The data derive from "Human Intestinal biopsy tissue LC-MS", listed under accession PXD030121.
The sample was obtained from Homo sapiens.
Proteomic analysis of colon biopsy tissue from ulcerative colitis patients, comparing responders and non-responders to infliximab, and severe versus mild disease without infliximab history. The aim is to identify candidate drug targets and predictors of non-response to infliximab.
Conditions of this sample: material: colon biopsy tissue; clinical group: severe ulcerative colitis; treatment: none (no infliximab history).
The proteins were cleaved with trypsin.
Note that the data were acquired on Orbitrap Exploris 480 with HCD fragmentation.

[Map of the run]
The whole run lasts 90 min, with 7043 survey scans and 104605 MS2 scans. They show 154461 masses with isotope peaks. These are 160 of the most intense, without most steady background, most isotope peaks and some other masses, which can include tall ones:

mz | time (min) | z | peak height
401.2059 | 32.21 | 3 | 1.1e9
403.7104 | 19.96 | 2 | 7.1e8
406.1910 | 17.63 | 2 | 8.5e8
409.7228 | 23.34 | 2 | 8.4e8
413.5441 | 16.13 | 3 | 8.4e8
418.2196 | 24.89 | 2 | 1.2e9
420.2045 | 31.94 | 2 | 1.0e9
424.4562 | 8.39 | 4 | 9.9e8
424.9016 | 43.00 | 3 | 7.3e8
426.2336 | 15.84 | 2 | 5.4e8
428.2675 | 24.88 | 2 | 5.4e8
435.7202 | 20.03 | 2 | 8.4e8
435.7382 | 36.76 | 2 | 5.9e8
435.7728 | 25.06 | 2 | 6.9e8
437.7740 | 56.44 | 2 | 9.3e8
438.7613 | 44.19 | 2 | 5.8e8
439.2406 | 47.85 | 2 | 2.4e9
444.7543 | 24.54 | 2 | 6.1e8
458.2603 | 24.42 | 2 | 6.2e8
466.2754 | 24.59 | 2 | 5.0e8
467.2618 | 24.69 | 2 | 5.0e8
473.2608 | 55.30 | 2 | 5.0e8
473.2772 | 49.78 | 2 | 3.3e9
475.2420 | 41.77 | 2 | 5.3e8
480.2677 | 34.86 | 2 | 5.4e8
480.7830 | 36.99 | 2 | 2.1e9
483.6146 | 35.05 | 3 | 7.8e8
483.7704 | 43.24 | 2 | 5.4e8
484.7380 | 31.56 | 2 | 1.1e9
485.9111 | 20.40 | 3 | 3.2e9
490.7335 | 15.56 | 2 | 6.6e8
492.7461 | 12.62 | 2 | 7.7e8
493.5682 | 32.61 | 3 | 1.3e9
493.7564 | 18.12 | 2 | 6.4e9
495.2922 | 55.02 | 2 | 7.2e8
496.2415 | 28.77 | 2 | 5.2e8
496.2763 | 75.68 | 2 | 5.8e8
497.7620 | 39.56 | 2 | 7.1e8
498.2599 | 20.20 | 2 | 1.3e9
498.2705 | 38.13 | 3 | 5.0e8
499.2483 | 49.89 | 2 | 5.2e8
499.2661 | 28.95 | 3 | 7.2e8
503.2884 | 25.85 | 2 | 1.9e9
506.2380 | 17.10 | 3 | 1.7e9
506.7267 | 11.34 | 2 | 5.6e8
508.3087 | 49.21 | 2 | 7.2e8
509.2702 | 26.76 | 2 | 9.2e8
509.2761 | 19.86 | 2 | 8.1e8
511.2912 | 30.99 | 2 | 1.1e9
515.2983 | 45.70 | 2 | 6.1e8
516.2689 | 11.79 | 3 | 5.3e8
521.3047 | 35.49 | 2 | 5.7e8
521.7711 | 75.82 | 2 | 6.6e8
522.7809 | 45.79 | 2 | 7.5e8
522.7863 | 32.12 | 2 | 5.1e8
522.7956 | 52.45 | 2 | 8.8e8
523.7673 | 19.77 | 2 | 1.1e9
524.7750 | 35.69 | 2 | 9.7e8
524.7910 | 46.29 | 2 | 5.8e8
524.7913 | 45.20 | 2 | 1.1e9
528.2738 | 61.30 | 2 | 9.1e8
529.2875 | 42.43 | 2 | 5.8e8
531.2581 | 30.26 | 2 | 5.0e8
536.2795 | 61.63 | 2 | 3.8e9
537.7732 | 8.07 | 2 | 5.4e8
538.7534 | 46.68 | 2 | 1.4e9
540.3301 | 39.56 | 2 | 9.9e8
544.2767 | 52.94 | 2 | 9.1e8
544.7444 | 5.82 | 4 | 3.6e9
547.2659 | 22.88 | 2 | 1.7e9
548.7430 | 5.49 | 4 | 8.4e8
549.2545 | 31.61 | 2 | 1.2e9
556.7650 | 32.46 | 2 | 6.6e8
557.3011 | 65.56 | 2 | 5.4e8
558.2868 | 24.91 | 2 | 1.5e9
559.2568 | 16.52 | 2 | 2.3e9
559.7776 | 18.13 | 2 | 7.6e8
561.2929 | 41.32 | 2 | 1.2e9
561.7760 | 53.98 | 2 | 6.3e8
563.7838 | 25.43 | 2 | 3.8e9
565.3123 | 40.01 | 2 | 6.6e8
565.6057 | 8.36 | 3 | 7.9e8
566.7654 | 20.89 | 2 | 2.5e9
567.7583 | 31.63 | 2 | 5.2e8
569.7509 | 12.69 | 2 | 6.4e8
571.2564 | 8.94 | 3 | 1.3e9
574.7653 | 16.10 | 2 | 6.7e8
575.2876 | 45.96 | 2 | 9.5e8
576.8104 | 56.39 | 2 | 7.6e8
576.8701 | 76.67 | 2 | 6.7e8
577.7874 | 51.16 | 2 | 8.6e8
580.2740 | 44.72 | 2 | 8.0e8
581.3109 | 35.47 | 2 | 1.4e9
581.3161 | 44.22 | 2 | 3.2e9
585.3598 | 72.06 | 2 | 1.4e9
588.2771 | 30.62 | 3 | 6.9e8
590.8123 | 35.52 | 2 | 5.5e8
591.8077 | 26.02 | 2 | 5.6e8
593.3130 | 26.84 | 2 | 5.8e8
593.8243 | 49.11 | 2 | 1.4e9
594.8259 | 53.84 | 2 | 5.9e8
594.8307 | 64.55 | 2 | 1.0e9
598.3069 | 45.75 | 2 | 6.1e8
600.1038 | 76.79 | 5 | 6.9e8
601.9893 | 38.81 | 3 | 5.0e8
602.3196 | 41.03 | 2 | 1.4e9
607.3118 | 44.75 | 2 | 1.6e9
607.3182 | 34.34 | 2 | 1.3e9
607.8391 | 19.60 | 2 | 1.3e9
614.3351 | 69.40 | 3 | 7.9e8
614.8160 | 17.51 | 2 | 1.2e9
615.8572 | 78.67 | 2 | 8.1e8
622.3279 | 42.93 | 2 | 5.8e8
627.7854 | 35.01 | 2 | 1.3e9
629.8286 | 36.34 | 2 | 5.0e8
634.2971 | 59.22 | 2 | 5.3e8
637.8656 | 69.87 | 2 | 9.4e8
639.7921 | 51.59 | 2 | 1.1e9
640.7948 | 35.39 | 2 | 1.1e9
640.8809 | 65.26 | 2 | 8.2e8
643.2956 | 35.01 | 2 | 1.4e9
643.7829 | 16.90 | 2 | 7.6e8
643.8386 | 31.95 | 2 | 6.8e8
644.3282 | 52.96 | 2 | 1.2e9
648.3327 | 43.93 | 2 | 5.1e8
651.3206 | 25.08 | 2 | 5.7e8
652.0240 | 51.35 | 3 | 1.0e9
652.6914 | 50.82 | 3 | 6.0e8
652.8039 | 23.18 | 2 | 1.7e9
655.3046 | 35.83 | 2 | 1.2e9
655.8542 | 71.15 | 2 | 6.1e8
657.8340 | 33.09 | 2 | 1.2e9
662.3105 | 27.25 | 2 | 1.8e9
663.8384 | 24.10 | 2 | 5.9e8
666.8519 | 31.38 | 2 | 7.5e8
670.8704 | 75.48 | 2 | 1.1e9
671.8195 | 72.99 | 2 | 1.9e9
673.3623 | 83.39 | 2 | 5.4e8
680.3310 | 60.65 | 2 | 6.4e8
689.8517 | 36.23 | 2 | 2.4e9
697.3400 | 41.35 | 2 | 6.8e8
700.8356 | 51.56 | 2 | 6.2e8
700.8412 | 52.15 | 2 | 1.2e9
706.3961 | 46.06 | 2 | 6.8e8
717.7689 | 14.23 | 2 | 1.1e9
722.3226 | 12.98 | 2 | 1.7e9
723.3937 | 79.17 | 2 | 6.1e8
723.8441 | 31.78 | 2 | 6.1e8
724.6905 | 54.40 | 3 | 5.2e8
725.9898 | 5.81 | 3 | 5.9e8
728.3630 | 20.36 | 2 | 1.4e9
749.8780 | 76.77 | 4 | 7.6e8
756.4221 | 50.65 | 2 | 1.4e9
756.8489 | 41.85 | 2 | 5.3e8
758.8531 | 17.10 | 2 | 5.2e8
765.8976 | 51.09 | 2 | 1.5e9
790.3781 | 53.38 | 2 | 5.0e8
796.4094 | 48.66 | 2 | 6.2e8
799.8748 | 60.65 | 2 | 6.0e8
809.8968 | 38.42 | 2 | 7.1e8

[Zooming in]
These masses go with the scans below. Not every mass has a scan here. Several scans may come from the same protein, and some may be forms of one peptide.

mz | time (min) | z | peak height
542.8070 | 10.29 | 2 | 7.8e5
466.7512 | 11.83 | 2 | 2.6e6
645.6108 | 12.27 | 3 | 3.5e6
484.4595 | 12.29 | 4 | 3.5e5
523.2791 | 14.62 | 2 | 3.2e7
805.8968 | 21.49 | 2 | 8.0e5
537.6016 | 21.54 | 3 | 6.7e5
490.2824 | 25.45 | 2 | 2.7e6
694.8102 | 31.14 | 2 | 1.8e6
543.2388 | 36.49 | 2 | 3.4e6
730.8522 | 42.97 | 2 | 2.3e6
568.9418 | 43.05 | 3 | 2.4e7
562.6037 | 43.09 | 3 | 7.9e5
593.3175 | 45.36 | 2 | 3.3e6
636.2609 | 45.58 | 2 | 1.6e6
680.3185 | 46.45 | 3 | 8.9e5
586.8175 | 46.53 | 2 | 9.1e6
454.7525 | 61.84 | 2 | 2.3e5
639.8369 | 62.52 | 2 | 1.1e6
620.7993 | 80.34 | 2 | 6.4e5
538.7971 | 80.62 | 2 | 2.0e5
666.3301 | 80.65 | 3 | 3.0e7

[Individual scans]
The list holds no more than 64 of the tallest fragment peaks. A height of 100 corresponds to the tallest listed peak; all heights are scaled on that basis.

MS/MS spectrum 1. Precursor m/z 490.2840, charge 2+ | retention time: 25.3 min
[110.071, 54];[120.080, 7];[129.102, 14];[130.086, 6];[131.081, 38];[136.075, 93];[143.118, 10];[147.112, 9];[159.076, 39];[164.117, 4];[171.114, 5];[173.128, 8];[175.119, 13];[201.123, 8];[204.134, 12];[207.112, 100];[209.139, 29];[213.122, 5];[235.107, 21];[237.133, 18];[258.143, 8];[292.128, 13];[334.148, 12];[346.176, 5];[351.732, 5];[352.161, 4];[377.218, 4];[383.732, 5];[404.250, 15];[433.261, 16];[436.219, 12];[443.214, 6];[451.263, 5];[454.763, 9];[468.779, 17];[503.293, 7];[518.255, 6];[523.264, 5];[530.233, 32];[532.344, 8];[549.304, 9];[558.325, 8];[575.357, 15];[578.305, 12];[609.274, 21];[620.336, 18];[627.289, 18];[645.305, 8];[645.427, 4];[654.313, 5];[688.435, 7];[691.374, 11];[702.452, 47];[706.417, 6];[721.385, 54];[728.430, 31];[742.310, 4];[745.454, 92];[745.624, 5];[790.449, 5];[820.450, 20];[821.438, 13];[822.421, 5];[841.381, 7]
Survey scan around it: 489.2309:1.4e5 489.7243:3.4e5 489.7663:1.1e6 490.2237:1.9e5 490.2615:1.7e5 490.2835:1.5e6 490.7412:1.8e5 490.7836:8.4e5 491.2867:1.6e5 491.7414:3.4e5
Peak annotations:
m/z 147.11: y1
m/z 404.25: y4
m/z 688.44: y6
m/z 745.45: y7
m/z 454.76: y8++
m/z 235.11: b2
m/z 292.13: b3
m/z 129.10: y1-H2O
m/z 130.09: y1-NH3
m/z 558.33: y5-NH3
m/z 728.43: y7-NH3
m/z 207.11: a2
m/z 258.14: internal-SGL
m/z 136.08: immonium Y
Call: AYGLK[Carbamyl]SGLK
ID confidence: 0.90
Competing matches: none in contention

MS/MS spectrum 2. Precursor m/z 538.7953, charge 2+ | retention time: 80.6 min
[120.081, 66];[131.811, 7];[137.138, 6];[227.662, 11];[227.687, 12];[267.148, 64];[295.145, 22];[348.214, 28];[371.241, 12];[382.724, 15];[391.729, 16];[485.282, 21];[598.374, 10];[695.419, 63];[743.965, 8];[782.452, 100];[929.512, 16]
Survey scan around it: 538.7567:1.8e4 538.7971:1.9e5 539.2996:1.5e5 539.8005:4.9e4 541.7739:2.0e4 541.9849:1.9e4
Peak annotations:
m/z 371.24: y3
m/z 485.28: y4
m/z 598.37: y5
m/z 695.42: y6
m/z 348.21: y6++
m/z 782.45: y7
m/z 391.73: y7++
m/z 929.51: y8
m/z 295.15: b2
m/z 382.72: y7-H2O++
m/z 267.15: a2
m/z 120.08: immonium F
Call: FFSPLNPVR
ID confidence: 0.99
Competing matches: none in contention

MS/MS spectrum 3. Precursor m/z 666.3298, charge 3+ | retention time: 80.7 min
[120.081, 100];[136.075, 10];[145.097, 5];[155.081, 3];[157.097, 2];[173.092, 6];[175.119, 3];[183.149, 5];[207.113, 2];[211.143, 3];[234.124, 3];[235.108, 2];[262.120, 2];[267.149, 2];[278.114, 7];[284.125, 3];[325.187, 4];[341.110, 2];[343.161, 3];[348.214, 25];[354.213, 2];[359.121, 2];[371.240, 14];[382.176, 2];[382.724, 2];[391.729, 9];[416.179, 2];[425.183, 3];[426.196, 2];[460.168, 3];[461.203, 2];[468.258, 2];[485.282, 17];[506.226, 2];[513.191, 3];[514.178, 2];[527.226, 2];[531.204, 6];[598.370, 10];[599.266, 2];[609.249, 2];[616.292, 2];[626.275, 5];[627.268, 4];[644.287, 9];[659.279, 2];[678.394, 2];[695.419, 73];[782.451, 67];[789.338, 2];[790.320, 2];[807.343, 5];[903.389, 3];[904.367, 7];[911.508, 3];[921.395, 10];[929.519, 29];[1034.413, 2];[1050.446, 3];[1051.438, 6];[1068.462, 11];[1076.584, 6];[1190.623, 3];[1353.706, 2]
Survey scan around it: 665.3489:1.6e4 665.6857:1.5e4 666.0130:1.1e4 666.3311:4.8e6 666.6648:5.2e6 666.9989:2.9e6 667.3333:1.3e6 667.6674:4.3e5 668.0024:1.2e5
Compared with scan 2, this peptide measures about 920.39 Da heavier. The two peak together, so the shorter may have broken off the longer in the ion source. Shared peaks include that scan's y3, y4, y5, y6, y6++, y7, y7++ and y8.
Peak annotations:
m/z 175.12: y1
m/z 371.24: y3
m/z 485.28: y4
m/z 598.37: y5
m/z 695.42: y6
m/z 348.21: y6++
m/z 782.45: y7
m/z 391.73: y7++
m/z 929.52: y8
m/z 1076.58: y9
m/z 1190.62: y10
m/z 173.09: b2
m/z 416.18: b4
m/z 531.20: b5
m/z 644.29: b6
m/z 807.34: b7
m/z 921.40: b8
m/z 1068.46: b9
m/z 354.21: y3-NH3
m/z 468.26: y4-NH3
m/z 678.39: y6-NH3
m/z 382.72: y7-H2O++
m/z 911.51: y8-H2O
m/z 155.08: b2-H2O
m/z 284.13: b3-H2O
m/z 513.19: b5-H2O
m/z 514.18: b5-NH3
m/z 626.28: b6-H2O
m/z 789.34: b7-H2O
m/z 790.32: b7-NH3
m/z 903.39: b8-H2O
m/z 904.37: b8-NH3
m/z 1050.45: b9-H2O
m/z 1051.44: b9-NH3
m/z 145.10: a2
m/z 616.29: a6
m/z 183.15: internal-PL-CO
m/z 207.11: internal-FS-CO
m/z 211.14: internal-PL
m/z 234.12: internal-NF-CO
m/z 235.11: internal-FS
m/z 262.12: internal-NF
m/z 278.11: internal-YN
m/z 325.19: internal-PLN
m/z 341.11: internal-END-H2O
m/z 343.16: internal-NDI
m/z 359.12: internal-END
m/z 382.18: internal-FFS
m/z 425.18: internal-YNF
m/z 460.17: internal-TEND
m/z 506.23: internal-NDIY
m/z 120.08: immonium F
m/z 136.08: immonium Y
Call: ATENDIYNFFSPLNPVR
ID confidence: 0.99
Competing matches: none in contention

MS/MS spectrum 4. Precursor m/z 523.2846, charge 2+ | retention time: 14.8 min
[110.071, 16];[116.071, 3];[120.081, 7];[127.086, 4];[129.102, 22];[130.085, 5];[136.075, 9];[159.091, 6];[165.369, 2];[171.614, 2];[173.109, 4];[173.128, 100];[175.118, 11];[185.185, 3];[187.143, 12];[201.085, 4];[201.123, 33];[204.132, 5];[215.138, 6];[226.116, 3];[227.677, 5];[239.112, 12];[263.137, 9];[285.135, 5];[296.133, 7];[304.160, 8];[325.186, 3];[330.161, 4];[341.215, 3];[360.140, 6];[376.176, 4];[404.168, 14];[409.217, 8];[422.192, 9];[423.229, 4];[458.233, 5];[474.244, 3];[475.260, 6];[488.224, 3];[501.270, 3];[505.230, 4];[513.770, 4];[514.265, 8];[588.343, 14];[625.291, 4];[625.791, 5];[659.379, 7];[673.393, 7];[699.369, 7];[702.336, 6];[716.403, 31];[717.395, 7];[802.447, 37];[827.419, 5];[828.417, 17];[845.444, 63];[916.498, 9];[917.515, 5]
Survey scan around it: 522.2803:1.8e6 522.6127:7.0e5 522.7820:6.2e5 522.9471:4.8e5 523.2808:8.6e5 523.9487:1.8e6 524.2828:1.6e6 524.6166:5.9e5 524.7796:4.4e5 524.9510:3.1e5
Peak annotations:
m/z 175.12: y1
m/z 304.16: y2
m/z 475.26: y3
m/z 588.34: y4
m/z 659.38: y5
m/z 716.40: y6
m/z 845.44: y7
m/z 423.23: y7++
m/z 201.12: b2
m/z 330.16: b3
m/z 699.37: y6-NH3
m/z 828.42: y7-NH3
m/z 173.13: a2
Call: TVEGALK[Carbamyl]ER
ID confidence: 0.90
Competing matches: none in contention

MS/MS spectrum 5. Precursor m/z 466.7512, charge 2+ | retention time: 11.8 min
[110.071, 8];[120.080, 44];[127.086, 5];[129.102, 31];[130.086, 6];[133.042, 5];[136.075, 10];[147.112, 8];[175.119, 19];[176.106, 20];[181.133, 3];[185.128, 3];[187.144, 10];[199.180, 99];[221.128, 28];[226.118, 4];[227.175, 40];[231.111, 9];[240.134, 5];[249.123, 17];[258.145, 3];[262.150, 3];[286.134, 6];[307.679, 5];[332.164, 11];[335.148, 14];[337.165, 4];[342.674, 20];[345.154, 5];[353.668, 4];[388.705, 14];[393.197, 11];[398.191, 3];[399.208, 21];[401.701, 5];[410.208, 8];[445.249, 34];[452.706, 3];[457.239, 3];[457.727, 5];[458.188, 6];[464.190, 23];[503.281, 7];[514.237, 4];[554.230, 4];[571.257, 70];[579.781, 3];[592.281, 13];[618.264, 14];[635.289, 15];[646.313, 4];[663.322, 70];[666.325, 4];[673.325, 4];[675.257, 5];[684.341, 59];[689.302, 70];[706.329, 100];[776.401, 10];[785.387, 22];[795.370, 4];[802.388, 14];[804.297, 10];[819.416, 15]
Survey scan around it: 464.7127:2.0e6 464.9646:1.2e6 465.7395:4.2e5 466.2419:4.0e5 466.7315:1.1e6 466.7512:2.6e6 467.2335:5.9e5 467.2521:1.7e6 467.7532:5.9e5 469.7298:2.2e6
Peak annotations:
m/z 175.12: y1
m/z 335.15: y2
m/z 464.19: y3
m/z 635.29: y4
m/z 706.33: y5
m/z 353.67: y5++
m/z 819.42: y6
m/z 410.21: y6++
m/z 227.18: b2
m/z 618.26: y4-NH3
m/z 689.30: y5-NH3
m/z 345.15: y5-NH3++
m/z 802.39: y6-NH3
m/z 401.70: y6-NH3++
m/z 199.18: a2
m/z 185.13: internal-LA
m/z 133.04: immonium C(cam)
Call: LLAK[Carbamyl]EC[Carbamidomethyl]R
ID confidence: 0.90
Competing matches: none in contention

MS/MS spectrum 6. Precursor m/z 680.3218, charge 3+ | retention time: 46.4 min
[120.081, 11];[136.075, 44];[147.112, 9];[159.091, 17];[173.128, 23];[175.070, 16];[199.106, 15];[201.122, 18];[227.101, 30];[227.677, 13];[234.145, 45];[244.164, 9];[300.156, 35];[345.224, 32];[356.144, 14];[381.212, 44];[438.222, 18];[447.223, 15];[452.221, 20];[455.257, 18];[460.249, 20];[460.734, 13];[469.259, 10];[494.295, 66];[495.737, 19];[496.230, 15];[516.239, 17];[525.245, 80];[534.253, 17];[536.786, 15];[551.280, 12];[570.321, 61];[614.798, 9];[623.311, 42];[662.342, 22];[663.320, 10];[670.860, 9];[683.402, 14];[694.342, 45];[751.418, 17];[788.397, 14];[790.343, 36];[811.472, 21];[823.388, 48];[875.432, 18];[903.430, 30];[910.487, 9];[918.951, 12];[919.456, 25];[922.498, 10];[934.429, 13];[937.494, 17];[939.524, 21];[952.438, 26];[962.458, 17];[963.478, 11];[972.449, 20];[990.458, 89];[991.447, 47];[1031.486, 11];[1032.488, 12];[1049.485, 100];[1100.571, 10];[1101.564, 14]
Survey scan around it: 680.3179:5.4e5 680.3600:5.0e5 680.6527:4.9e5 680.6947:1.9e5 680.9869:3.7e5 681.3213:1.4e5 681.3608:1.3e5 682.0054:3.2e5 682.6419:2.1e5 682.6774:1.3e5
Peak annotations:
m/z 345.22: y3
m/z 460.25: y4
m/z 623.31: y5
m/z 694.34: y6
m/z 823.39: y7
m/z 952.44: y8
m/z 1049.49: y9
m/z 525.25: y9++
m/z 918.95: y16++
m/z 962.46: y17++
m/z 790.34: b7
m/z 903.43: b8
m/z 452.22: b8++
m/z 990.46: b9
m/z 495.74: b9++
m/z 934.43: y8-H2O
m/z 1031.49: y9-H2O
m/z 516.24: y9-H2O++
m/z 972.45: b9-H2O
m/z 175.07: a2
m/z 875.43: a8
m/z 173.13: internal-LS-CO
m/z 199.11: internal-PE-CO
m/z 201.12: internal-LS
m/z 227.10: internal-PE
m/z 356.14: internal-PEE
m/z 136.08: immonium Y
m/z 919.46: y16++ isotope
m/z 1032.49: y9-H2O isotope
Call: DSGYRPNLSPEEAYDLGR
ID confidence: 0.99
Competing matches: none in contention

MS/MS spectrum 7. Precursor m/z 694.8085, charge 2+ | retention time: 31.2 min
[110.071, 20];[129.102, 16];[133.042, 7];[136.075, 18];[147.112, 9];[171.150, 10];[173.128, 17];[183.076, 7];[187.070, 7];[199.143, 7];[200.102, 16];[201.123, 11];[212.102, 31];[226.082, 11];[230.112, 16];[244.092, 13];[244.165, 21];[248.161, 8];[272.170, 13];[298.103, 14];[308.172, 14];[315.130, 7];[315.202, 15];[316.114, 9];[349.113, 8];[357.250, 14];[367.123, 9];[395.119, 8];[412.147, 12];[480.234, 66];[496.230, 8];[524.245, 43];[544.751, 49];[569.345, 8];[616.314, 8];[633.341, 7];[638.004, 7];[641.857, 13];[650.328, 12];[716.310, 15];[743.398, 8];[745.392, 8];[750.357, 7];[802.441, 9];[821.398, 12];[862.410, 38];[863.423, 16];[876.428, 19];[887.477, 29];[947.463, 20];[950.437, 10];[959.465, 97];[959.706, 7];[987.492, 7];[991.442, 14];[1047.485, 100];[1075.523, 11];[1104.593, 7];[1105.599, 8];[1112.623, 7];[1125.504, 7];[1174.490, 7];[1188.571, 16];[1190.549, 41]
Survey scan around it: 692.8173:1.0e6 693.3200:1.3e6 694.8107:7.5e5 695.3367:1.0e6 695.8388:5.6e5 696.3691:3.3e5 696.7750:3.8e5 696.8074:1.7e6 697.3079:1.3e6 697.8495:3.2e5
Peak annotations:
m/z 147.11: y1
m/z 244.17: y2
m/z 315.20: y3
m/z 650.33: y6
m/z 862.41: y8
m/z 959.47: y9
m/z 480.23: y9++
m/z 187.07: b2
m/z 316.11: b3
m/z 129.10: y1-H2O
m/z 298.10: b3-H2O
m/z 412.15: b4-H2O
Call: EGENPPDGFMAPK
ID confidence: 0.99
Competing matches: none in contention

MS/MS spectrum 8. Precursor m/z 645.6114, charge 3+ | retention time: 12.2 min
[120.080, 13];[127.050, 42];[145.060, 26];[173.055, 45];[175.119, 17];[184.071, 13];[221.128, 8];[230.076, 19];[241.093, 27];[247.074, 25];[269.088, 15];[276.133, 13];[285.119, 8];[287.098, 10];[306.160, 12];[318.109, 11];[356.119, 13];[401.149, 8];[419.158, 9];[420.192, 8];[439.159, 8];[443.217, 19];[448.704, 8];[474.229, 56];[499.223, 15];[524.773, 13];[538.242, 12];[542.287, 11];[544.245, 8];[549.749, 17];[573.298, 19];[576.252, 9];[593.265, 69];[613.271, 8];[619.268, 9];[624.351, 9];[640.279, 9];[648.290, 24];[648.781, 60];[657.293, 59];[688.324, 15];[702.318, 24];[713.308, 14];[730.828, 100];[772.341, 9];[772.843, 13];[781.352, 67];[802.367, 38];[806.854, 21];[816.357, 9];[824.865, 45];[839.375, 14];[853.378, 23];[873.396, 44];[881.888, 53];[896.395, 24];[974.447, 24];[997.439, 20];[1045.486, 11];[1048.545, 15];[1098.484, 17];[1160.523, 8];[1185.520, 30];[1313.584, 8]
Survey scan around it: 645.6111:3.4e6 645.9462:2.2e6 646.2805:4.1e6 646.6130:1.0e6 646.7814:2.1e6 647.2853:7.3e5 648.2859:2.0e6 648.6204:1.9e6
Peak annotations:
m/z 175.12: y1
m/z 306.16: y2
m/z 443.22: y3
m/z 542.29: y4
m/z 702.32: y5
m/z 839.38: y6
m/z 420.19: y6++
m/z 896.40: y7
m/z 448.70: y7++
m/z 997.44: y8
m/z 499.22: y8++
m/z 1098.48: y9
m/z 549.75: y9++
m/z 1185.52: y10
m/z 593.27: y10++
m/z 1313.58: y11
m/z 657.29: y11++
m/z 730.83: y12++
m/z 781.35: y13++
m/z 824.87: y14++
m/z 853.38: y15++
m/z 881.89: y16++
m/z 173.06: b2
m/z 230.08: b3
m/z 287.10: b4
m/z 648.29: y11-H2O++
m/z 648.78: y11-NH3++
m/z 772.34: y13-H2O++
m/z 772.84: y13-NH3++
m/z 816.36: y14-NH3++
m/z 269.09: b4-H2O
m/z 356.12: b5-H2O
m/z 145.06: a2
m/z 276.13: internal-FQ
m/z 120.08: immonium F
Call: GDGGSTFQSTTGHC[Carbamidomethyl]VHMR
ID confidence: 0.99
Competing matches: none in contention

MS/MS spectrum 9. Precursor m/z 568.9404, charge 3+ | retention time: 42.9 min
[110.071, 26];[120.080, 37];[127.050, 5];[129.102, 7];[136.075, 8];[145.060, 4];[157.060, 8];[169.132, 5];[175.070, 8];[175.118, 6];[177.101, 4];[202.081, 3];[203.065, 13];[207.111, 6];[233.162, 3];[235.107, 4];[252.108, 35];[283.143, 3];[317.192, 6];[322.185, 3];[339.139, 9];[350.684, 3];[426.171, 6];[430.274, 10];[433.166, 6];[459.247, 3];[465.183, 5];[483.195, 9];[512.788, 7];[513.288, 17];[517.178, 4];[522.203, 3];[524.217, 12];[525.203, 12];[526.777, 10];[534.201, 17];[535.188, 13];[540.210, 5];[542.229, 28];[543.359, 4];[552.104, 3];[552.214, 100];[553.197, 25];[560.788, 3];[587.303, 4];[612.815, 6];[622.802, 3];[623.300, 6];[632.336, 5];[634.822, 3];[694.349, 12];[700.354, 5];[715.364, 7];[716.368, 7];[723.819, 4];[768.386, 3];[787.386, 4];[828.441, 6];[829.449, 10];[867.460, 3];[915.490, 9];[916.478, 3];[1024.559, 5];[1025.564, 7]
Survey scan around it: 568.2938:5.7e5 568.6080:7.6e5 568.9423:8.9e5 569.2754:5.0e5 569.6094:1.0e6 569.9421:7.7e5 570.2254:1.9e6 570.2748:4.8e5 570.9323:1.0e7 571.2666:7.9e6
Peak annotations:
m/z 175.12: y1
m/z 322.19: y2
m/z 459.25: y3
m/z 587.30: y4
m/z 715.36: y5
m/z 828.44: y6
m/z 1024.56: y8
m/z 512.79: y8++
m/z 203.07: b2
m/z 175.07: a2
m/z 110.07: immonium H
m/z 120.08: immonium F
m/z 513.29: y8++ isotope
m/z 716.37: y5 isotope
m/z 829.45: y6 isotope
m/z 1025.56: y8 isotope
Call: SDSFENPVLQQHFR as its M+1 isotope
ID confidence: 0.50
Competing matches: SDSFEN[Deamidated]PVLQQHFR - 0.40
Deamidation and a 13C precursor both add about 1 Da.

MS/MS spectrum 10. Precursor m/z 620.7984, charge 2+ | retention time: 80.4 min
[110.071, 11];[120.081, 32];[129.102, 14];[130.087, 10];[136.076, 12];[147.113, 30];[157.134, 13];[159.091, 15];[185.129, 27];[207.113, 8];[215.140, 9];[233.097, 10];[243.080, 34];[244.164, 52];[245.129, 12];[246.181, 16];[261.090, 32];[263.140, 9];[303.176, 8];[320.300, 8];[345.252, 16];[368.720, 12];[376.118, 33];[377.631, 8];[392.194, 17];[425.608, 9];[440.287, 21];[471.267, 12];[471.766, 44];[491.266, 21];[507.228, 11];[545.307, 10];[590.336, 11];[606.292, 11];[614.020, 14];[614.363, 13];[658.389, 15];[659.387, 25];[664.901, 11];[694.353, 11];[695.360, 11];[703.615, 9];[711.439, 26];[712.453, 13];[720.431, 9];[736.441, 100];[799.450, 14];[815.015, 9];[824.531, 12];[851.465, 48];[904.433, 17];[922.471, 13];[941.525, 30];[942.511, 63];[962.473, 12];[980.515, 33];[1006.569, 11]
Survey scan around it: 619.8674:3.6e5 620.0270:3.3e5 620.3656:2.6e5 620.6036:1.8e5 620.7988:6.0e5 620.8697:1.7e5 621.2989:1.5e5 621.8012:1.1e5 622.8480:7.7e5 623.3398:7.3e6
Peak annotations:
m/z 147.11: y1
m/z 246.18: y2
m/z 345.25: y3
m/z 736.44: y6
m/z 368.72: y6++
m/z 851.47: y7
m/z 980.52: y8
m/z 261.09: b2
m/z 129.10: y1-H2O
m/z 130.09: y1-NH3
m/z 243.08: b2-H2O
m/z 233.10: a2
m/z 376.12: internal-MED
m/z 392.19: internal-PFF
m/z 491.27: internal-PFFV
m/z 507.23: internal-DPFF
m/z 590.34: internal-PFFVV
m/z 120.08: immonium F
Call: [Acetyl]-SMEDPFFVVK
ID confidence: 0.99
Competing matches: none in contention

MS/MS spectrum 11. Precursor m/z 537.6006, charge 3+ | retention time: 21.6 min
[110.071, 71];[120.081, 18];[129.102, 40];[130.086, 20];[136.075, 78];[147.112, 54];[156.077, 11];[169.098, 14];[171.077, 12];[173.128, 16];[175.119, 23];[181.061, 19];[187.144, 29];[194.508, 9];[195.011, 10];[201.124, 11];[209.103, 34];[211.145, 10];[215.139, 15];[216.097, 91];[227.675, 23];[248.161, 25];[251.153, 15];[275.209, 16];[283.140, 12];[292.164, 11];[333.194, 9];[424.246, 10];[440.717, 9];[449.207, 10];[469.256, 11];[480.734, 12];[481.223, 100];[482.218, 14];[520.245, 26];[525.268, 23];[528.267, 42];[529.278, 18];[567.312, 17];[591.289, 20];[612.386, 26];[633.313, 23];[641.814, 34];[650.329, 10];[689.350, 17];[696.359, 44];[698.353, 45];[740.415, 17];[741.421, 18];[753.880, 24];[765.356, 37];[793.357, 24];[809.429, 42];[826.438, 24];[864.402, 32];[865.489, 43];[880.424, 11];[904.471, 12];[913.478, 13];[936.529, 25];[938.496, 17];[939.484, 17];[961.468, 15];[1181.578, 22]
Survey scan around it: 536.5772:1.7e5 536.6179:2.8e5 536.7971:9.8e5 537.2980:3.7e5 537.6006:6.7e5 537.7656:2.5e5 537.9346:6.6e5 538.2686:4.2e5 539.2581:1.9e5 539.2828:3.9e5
Peak annotations:
m/z 147.11: y1
m/z 275.21: y2
m/z 567.31: y4
m/z 696.36: y5
m/z 809.43: y6
m/z 938.50: y7
m/z 1181.58: y9
m/z 591.29: y9++
m/z 641.81: y10++
m/z 698.35: y11++
m/z 216.10: b2
m/z 129.10: y1-H2O
m/z 130.09: y1-NH3
m/z 525.27: y8-NH3++
m/z 689.35: y11-H2O++
m/z 753.88: y12-NH3++
m/z 136.08: immonium Y
Call: SQLTDQELEEYKK
ID confidence: 0.99
Competing matches: none in contention

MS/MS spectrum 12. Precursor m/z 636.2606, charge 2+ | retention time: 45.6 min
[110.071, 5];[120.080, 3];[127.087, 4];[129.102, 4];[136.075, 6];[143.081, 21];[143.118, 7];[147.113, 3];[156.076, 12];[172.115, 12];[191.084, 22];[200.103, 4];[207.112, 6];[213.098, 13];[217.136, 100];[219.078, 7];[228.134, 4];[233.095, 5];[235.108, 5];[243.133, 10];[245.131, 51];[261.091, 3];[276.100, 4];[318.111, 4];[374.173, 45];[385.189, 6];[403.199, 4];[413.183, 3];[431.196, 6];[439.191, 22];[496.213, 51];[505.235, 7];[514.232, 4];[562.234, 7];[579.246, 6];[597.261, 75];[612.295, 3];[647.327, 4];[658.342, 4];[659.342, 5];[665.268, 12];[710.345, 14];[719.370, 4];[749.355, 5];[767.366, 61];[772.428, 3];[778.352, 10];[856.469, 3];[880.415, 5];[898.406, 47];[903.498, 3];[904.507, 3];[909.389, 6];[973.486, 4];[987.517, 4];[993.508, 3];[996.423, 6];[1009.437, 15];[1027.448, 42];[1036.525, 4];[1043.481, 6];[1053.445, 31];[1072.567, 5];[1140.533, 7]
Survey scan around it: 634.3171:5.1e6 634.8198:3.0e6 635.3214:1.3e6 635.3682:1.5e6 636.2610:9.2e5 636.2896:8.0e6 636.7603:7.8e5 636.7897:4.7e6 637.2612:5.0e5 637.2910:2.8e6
Peak annotations:
m/z 147.11: y1
m/z 505.24: y4
m/z 665.27: y5
m/z 778.35: y6
m/z 909.39: y7
m/z 996.42: y8
m/z 1053.45: y9
m/z 219.08: b2
m/z 276.10: b3
m/z 129.10: y1-H2O
m/z 191.08: a2
Call: SMGSMIC[Carbamidomethyl]GWDK
ID confidence: 0.90
Competing matches: none in contention

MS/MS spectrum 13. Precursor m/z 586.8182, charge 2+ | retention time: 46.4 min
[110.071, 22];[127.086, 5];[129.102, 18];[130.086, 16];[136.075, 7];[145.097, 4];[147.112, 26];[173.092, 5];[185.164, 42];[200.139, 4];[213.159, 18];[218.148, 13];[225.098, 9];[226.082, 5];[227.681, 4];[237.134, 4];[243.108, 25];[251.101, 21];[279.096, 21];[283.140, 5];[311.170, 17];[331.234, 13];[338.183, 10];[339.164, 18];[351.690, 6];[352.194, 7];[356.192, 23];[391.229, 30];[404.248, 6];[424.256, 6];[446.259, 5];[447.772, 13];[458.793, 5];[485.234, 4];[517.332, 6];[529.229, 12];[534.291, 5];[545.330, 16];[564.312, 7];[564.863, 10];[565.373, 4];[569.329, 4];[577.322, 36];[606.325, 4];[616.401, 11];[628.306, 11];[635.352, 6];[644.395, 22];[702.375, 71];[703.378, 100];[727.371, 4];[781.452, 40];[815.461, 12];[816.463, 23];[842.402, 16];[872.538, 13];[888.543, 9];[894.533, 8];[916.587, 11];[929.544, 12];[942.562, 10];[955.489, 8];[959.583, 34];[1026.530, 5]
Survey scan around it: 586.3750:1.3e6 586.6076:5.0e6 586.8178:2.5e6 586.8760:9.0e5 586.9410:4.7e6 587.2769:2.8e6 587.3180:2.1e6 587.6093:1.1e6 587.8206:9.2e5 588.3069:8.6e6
Peak annotations:
m/z 147.11: y1
m/z 218.15: y2
m/z 331.23: y3
m/z 446.26: y4
m/z 545.33: y5
m/z 644.40: y6
m/z 781.45: y7
m/z 391.23: y7++
m/z 894.53: y8
m/z 447.77: y8++
m/z 279.10: b2
m/z 628.31: b5
m/z 727.37: b6
m/z 842.40: b7
m/z 955.49: b8
m/z 1026.53: b9
m/z 129.10: y1-H2O
m/z 130.09: y1-NH3
m/z 200.14: y2-H2O
m/z 251.10: a2
m/z 110.07: immonium H
m/z 136.08: immonium Y
Call: DYIHVVDLAK
ID confidence: 0.99
Competing matches: none in contention

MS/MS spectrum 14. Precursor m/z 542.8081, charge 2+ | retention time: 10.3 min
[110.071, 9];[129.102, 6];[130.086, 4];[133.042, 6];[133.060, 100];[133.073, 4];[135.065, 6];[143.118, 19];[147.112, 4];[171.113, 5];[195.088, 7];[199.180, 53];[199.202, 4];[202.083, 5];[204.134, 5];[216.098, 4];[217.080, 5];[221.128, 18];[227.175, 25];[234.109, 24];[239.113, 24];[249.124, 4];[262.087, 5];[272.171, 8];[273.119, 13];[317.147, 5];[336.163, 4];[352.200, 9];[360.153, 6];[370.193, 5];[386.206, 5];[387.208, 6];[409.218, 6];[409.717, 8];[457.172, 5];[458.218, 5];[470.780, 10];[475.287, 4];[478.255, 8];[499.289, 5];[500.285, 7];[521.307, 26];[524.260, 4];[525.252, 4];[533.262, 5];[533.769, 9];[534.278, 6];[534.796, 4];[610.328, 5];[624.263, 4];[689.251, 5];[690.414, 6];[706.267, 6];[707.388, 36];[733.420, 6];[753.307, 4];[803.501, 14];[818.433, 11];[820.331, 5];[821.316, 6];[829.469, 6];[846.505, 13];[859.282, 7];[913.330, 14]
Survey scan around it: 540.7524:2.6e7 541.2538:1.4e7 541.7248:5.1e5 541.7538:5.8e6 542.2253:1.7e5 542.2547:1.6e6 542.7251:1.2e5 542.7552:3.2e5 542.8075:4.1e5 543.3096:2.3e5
Peak annotations:
m/z 147.11: y1
m/z 204.13: y2
m/z 475.29: y5
m/z 733.42: y7
m/z 846.51: y8
m/z 239.11: b2
m/z 352.20: b3
m/z 610.33: b5
m/z 129.10: y1-H2O
m/z 130.09: y1-NH3
m/z 829.47: y8-NH3
m/z 110.07: immonium H
Call: THISK[Carbamyl]GTLGK
ID confidence: 0.40
Competing matches: anything else - 0.60

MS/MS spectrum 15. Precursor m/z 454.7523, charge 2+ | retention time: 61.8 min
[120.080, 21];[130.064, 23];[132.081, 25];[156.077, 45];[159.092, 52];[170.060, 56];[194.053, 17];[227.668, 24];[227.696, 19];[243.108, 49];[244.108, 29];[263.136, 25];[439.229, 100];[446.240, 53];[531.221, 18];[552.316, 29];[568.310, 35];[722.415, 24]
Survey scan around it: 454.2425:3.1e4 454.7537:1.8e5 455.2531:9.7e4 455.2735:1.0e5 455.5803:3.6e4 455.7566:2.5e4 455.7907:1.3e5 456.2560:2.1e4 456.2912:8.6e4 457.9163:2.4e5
Peak annotations:
m/z 156.08: y1
m/z 243.11: y2
m/z 439.23: y4
m/z 552.32: y5
m/z 722.42: y7
m/z 244.11: b2
m/z 446.24: parent-NH3++
m/z 159.09: immonium W
Call: WGLLPVSH
ID confidence: 0.99
Competing matches: none in contention

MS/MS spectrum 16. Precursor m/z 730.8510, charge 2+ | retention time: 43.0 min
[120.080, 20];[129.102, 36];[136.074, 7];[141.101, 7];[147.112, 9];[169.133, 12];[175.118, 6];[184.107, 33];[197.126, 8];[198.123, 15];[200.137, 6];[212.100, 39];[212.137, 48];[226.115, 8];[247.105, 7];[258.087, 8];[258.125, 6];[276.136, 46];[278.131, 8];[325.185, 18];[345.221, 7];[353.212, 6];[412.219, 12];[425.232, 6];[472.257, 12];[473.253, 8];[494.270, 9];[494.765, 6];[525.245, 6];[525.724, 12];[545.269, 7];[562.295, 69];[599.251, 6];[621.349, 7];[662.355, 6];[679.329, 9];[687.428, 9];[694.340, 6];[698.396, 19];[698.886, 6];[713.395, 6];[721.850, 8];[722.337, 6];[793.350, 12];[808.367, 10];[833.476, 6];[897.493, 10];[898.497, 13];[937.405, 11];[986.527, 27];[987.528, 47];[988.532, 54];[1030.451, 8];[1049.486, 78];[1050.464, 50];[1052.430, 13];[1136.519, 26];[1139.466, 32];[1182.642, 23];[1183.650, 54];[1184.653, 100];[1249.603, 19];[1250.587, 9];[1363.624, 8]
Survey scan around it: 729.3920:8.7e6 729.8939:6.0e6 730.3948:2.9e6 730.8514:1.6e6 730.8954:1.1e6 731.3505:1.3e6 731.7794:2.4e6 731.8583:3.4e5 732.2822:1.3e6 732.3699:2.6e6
Against scan 6, this peptide measures about 578.26 Da lighter. Recurring here: scan 6's y3, y6, y9 and y9++.
Peak annotations:
m/z 175.12: y1
m/z 345.22: y3
m/z 694.34: y6
m/z 1049.49: y9
m/z 525.25: y9++
m/z 1136.52: y10
m/z 1249.60: y11
m/z 1363.62: y12
m/z 212.10: b2
m/z 325.19: b3
m/z 412.22: b4
m/z 184.11: a2
m/z 721.85: parent-H2O++
m/z 722.34: parent-NH3++
m/z 136.07: immonium Y
Call: PNLSPEEAYDLGR
ID confidence: 0.99
Competing matches: none in contention

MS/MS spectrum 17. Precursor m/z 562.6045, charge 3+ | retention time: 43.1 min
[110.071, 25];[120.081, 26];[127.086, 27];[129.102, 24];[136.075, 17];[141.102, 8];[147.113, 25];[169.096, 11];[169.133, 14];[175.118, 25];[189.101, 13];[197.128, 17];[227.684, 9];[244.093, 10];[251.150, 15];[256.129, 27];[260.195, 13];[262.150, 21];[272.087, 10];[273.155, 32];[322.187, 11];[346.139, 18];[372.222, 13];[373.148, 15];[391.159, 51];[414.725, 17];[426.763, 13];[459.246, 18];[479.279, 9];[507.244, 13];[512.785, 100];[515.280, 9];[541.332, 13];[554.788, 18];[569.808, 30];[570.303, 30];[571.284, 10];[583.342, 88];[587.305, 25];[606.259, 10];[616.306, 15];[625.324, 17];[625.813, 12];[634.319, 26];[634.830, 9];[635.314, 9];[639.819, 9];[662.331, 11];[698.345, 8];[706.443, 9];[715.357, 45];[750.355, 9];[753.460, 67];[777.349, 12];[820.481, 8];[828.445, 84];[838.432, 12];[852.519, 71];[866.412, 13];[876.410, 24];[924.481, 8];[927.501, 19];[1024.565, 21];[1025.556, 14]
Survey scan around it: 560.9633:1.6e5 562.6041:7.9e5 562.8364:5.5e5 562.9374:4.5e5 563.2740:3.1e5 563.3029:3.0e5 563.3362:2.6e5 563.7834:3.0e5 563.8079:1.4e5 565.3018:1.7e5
Peak annotations:
m/z 175.12: y1
m/z 322.19: y2
m/z 459.25: y3
m/z 587.31: y4
m/z 715.36: y5
m/z 828.45: y6
m/z 414.73: y6++
m/z 1024.57: y8
m/z 512.79: y8++
m/z 569.81: y9++
m/z 625.32: y10++
m/z 272.09: b3-H2O
m/z 346.14: internal-SFE[Dehydrated]
m/z 373.15: internal-FE[Dehydrated]N
m/z 110.07: immonium H
m/z 120.08: immonium F
Call: SDSFE[Dehydrated]NPVLQQHFR
ID confidence: 0.50
Competing matches: SD[Dehydrated]SFENPVLQQHFR - 0.15; S[Dehydrated]DSFENPVLQQHFR - 0.10; SDS[Dehydrated]FENPVLQQHFR - 0.10
These differ only in where the modification sits.

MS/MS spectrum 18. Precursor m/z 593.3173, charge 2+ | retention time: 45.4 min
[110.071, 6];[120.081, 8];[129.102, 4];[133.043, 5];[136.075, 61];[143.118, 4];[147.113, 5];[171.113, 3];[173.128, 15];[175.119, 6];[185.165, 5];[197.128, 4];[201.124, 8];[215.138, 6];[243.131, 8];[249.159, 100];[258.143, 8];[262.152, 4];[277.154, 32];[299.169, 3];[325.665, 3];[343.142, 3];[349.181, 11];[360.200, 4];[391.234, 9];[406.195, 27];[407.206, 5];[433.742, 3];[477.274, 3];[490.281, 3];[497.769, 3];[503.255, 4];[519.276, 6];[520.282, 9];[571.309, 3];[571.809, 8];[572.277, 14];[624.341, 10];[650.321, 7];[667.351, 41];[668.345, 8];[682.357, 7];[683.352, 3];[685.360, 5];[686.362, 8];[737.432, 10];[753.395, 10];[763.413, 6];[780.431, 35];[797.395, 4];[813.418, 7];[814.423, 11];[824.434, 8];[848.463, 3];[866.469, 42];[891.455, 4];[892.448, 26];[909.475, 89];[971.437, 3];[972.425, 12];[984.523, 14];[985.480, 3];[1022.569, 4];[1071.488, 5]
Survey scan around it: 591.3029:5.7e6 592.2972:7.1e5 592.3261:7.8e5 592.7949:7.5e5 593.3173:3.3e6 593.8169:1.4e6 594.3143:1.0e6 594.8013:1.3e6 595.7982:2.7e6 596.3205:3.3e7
Peak annotations:
m/z 175.12: y1
m/z 262.15: y2
m/z 349.18: y3
m/z 520.28: y4
m/z 667.35: y5
m/z 780.43: y6
m/z 909.48: y7
m/z 1022.57: y8
m/z 277.15: b2
m/z 406.20: b3
m/z 519.28: b4
m/z 503.26: y4-NH3
m/z 650.32: y5-NH3
m/z 325.67: y5-NH3++
m/z 763.41: y6-NH3
m/z 892.45: y7-NH3
m/z 249.16: a2
m/z 215.14: internal-IE-CO
m/z 243.13: internal-IE
m/z 120.08: immonium F
m/z 136.08: immonium Y
Call: YIEIFK[Carbamyl]SSR
ID confidence: 0.90
Competing matches: none in contention

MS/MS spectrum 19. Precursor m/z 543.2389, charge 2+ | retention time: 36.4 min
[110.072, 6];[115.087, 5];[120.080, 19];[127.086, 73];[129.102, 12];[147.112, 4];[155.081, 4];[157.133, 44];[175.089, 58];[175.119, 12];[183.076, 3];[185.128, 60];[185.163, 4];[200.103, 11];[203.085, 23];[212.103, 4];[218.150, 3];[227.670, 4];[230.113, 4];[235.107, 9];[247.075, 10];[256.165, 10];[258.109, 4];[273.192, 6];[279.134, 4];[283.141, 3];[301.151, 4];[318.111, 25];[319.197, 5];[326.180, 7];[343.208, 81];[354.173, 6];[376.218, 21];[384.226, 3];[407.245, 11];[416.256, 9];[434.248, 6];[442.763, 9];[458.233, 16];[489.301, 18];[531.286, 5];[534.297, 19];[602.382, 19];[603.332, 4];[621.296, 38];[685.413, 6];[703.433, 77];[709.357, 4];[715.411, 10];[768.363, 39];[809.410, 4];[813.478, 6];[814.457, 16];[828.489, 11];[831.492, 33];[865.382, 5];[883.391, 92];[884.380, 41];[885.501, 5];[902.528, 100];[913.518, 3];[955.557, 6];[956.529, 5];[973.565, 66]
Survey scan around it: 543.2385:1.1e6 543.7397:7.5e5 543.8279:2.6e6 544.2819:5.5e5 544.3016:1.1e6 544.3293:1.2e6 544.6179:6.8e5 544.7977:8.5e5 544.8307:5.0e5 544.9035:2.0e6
Peak annotations:
m/z 175.12: y1
m/z 343.21: y3
m/z 458.23: y4
m/z 621.30: y5
m/z 768.36: y6
m/z 883.39: y7
m/z 203.09: b2
m/z 318.11: b3
m/z 326.18: y3-NH3
m/z 865.38: y7-H2O
m/z 175.09: a2
m/z 120.08: immonium F
Call: AMDFYDPAR
ID confidence: 0.99
Competing matches: none in contention
Probably mixed in: IAAQTLLGTAK (2+), giving y1 147.11, b2 185.13, y2 218.15, b3 256.17, y3 319.20, y4 376.22, y5 489.30, y6 602.38, y7 703.43, y8 831.49, y9 902.53, y10 973.57

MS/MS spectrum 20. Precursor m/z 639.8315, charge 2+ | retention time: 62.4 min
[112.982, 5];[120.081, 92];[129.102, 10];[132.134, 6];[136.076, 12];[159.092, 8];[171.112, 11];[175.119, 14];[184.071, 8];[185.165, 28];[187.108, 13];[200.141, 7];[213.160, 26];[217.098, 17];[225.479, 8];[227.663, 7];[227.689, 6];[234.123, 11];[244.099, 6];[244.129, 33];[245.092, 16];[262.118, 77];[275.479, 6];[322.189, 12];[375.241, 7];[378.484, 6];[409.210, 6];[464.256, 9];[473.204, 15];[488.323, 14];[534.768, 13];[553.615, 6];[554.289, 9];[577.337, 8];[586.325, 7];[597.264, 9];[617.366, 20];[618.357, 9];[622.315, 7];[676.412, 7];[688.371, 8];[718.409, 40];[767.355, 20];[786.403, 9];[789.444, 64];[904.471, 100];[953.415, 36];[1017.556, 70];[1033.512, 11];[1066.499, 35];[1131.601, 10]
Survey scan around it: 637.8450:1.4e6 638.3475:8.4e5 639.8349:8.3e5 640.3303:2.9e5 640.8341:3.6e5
Peak annotations:
m/z 175.12: y1
m/z 488.32: y4
m/z 617.37: y5
m/z 718.41: y6
m/z 789.44: y7
m/z 904.47: y8
m/z 1017.56: y9
m/z 1131.60: y10
m/z 262.12: b2
m/z 245.09: b2-NH3
m/z 473.20: b4-NH3
m/z 234.12: a2
m/z 120.08: immonium F
Call: FNLDATELSIR
ID confidence: 0.90
Competing matches: none in contention

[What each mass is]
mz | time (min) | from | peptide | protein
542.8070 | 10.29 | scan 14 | THISK[Carbamyl]GTLGK (only a guess) | XRCC6, if the peptide is right
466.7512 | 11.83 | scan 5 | LLAK[Carbamyl]EC[Carbamidomethyl]R | PSMB8
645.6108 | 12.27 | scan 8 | GDGGSTFQSTTGHC[Carbamidomethyl]VHMR | HNRNPH1
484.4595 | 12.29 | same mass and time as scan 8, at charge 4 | GDGGSTFQSTTGHC[Carbamidomethyl]VHMR | HNRNPH1
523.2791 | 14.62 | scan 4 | TVEGALK[Carbamyl]ER | IMMT
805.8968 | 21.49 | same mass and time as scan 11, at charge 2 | SQLTDQELEEYKK | ADD2
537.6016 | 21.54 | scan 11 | SQLTDQELEEYKK | ADD2
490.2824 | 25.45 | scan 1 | AYGLK[Carbamyl]SGLK | XRCC6
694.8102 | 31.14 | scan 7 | EGENPPDGFMAPK | PAPSS2
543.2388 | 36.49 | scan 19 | AMDFYDPAR | PAPSS2
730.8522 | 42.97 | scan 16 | PNLSPEEAYDLGR | PSMB8
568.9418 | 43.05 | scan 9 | SDSFENPVLQQHFR as its M+1 isotope (uncertain) | XRCC6
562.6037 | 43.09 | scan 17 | SDSFE[Dehydrated]NPVLQQHFR (site uncertain) | XRCC6
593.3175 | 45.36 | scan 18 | YIEIFK[Carbamyl]SSR | HNRNPH1 (or a close relative)
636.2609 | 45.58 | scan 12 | SMGSMIC[Carbamidomethyl]GWDK | PSMB8
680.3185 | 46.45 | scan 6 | DSGYRPNLSPEEAYDLGR | PSMB8
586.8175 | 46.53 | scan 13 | DYIHVVDLAK | GALE
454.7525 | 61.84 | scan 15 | WGLLPVSH | ADD2
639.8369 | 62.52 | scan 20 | FNLDATELSIR | STX6
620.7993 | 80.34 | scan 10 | [Acetyl]-SMEDPFFVVK | STX6
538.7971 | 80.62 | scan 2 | FFSPLNPVR | HNRNPH1 (or a close relative)
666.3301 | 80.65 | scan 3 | ATENDIYNFFSPLNPVR | HNRNPH1 (or a close relative)

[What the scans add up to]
- Scans 1, 9 and 17: 2 peptides of X-ray repair cross-complementing protein 6 (XRCC6, P12956). These scans cover residues 475-488 and 587-595 of its 609 residues. Scan 14 may belong here too.
- Scans 2, 3, 8 and 18: 4 peptides of Heterogeneous nuclear ribonucleoprotein H (HNRNPH1, P31943). These scans cover residues 180-188, 277-294 and 300-316 of its 449 residues. 3 of the peptides could also come from a close relative.
- Scans 5, 6, 12 and 16: 4 peptides of Proteasome subunit beta type-8 (PSMB8, P28062). These scans cover residues 130-136, 168-178 and 212-229 of its 276 residues.
- Scans 7 and 19: 2 peptides of Bifunctional 3'-phosphoadenosine 5'-phosphosulfate synthase 2 (PAPSS2, O95340). These scans cover residues 561-569 and 587-599 of its 614 residues.
- Scans 10 and 20: 2 peptides of Syntaxin-6 (STX6, O43752). These scans cover residues 2-11 and 78-88 of its 255 residues.
- Scans 11 and 15: 2 peptides of Beta-adducin (ADD2, P35612). These scans cover residues 241-248 and 558-570 of its 726 residues.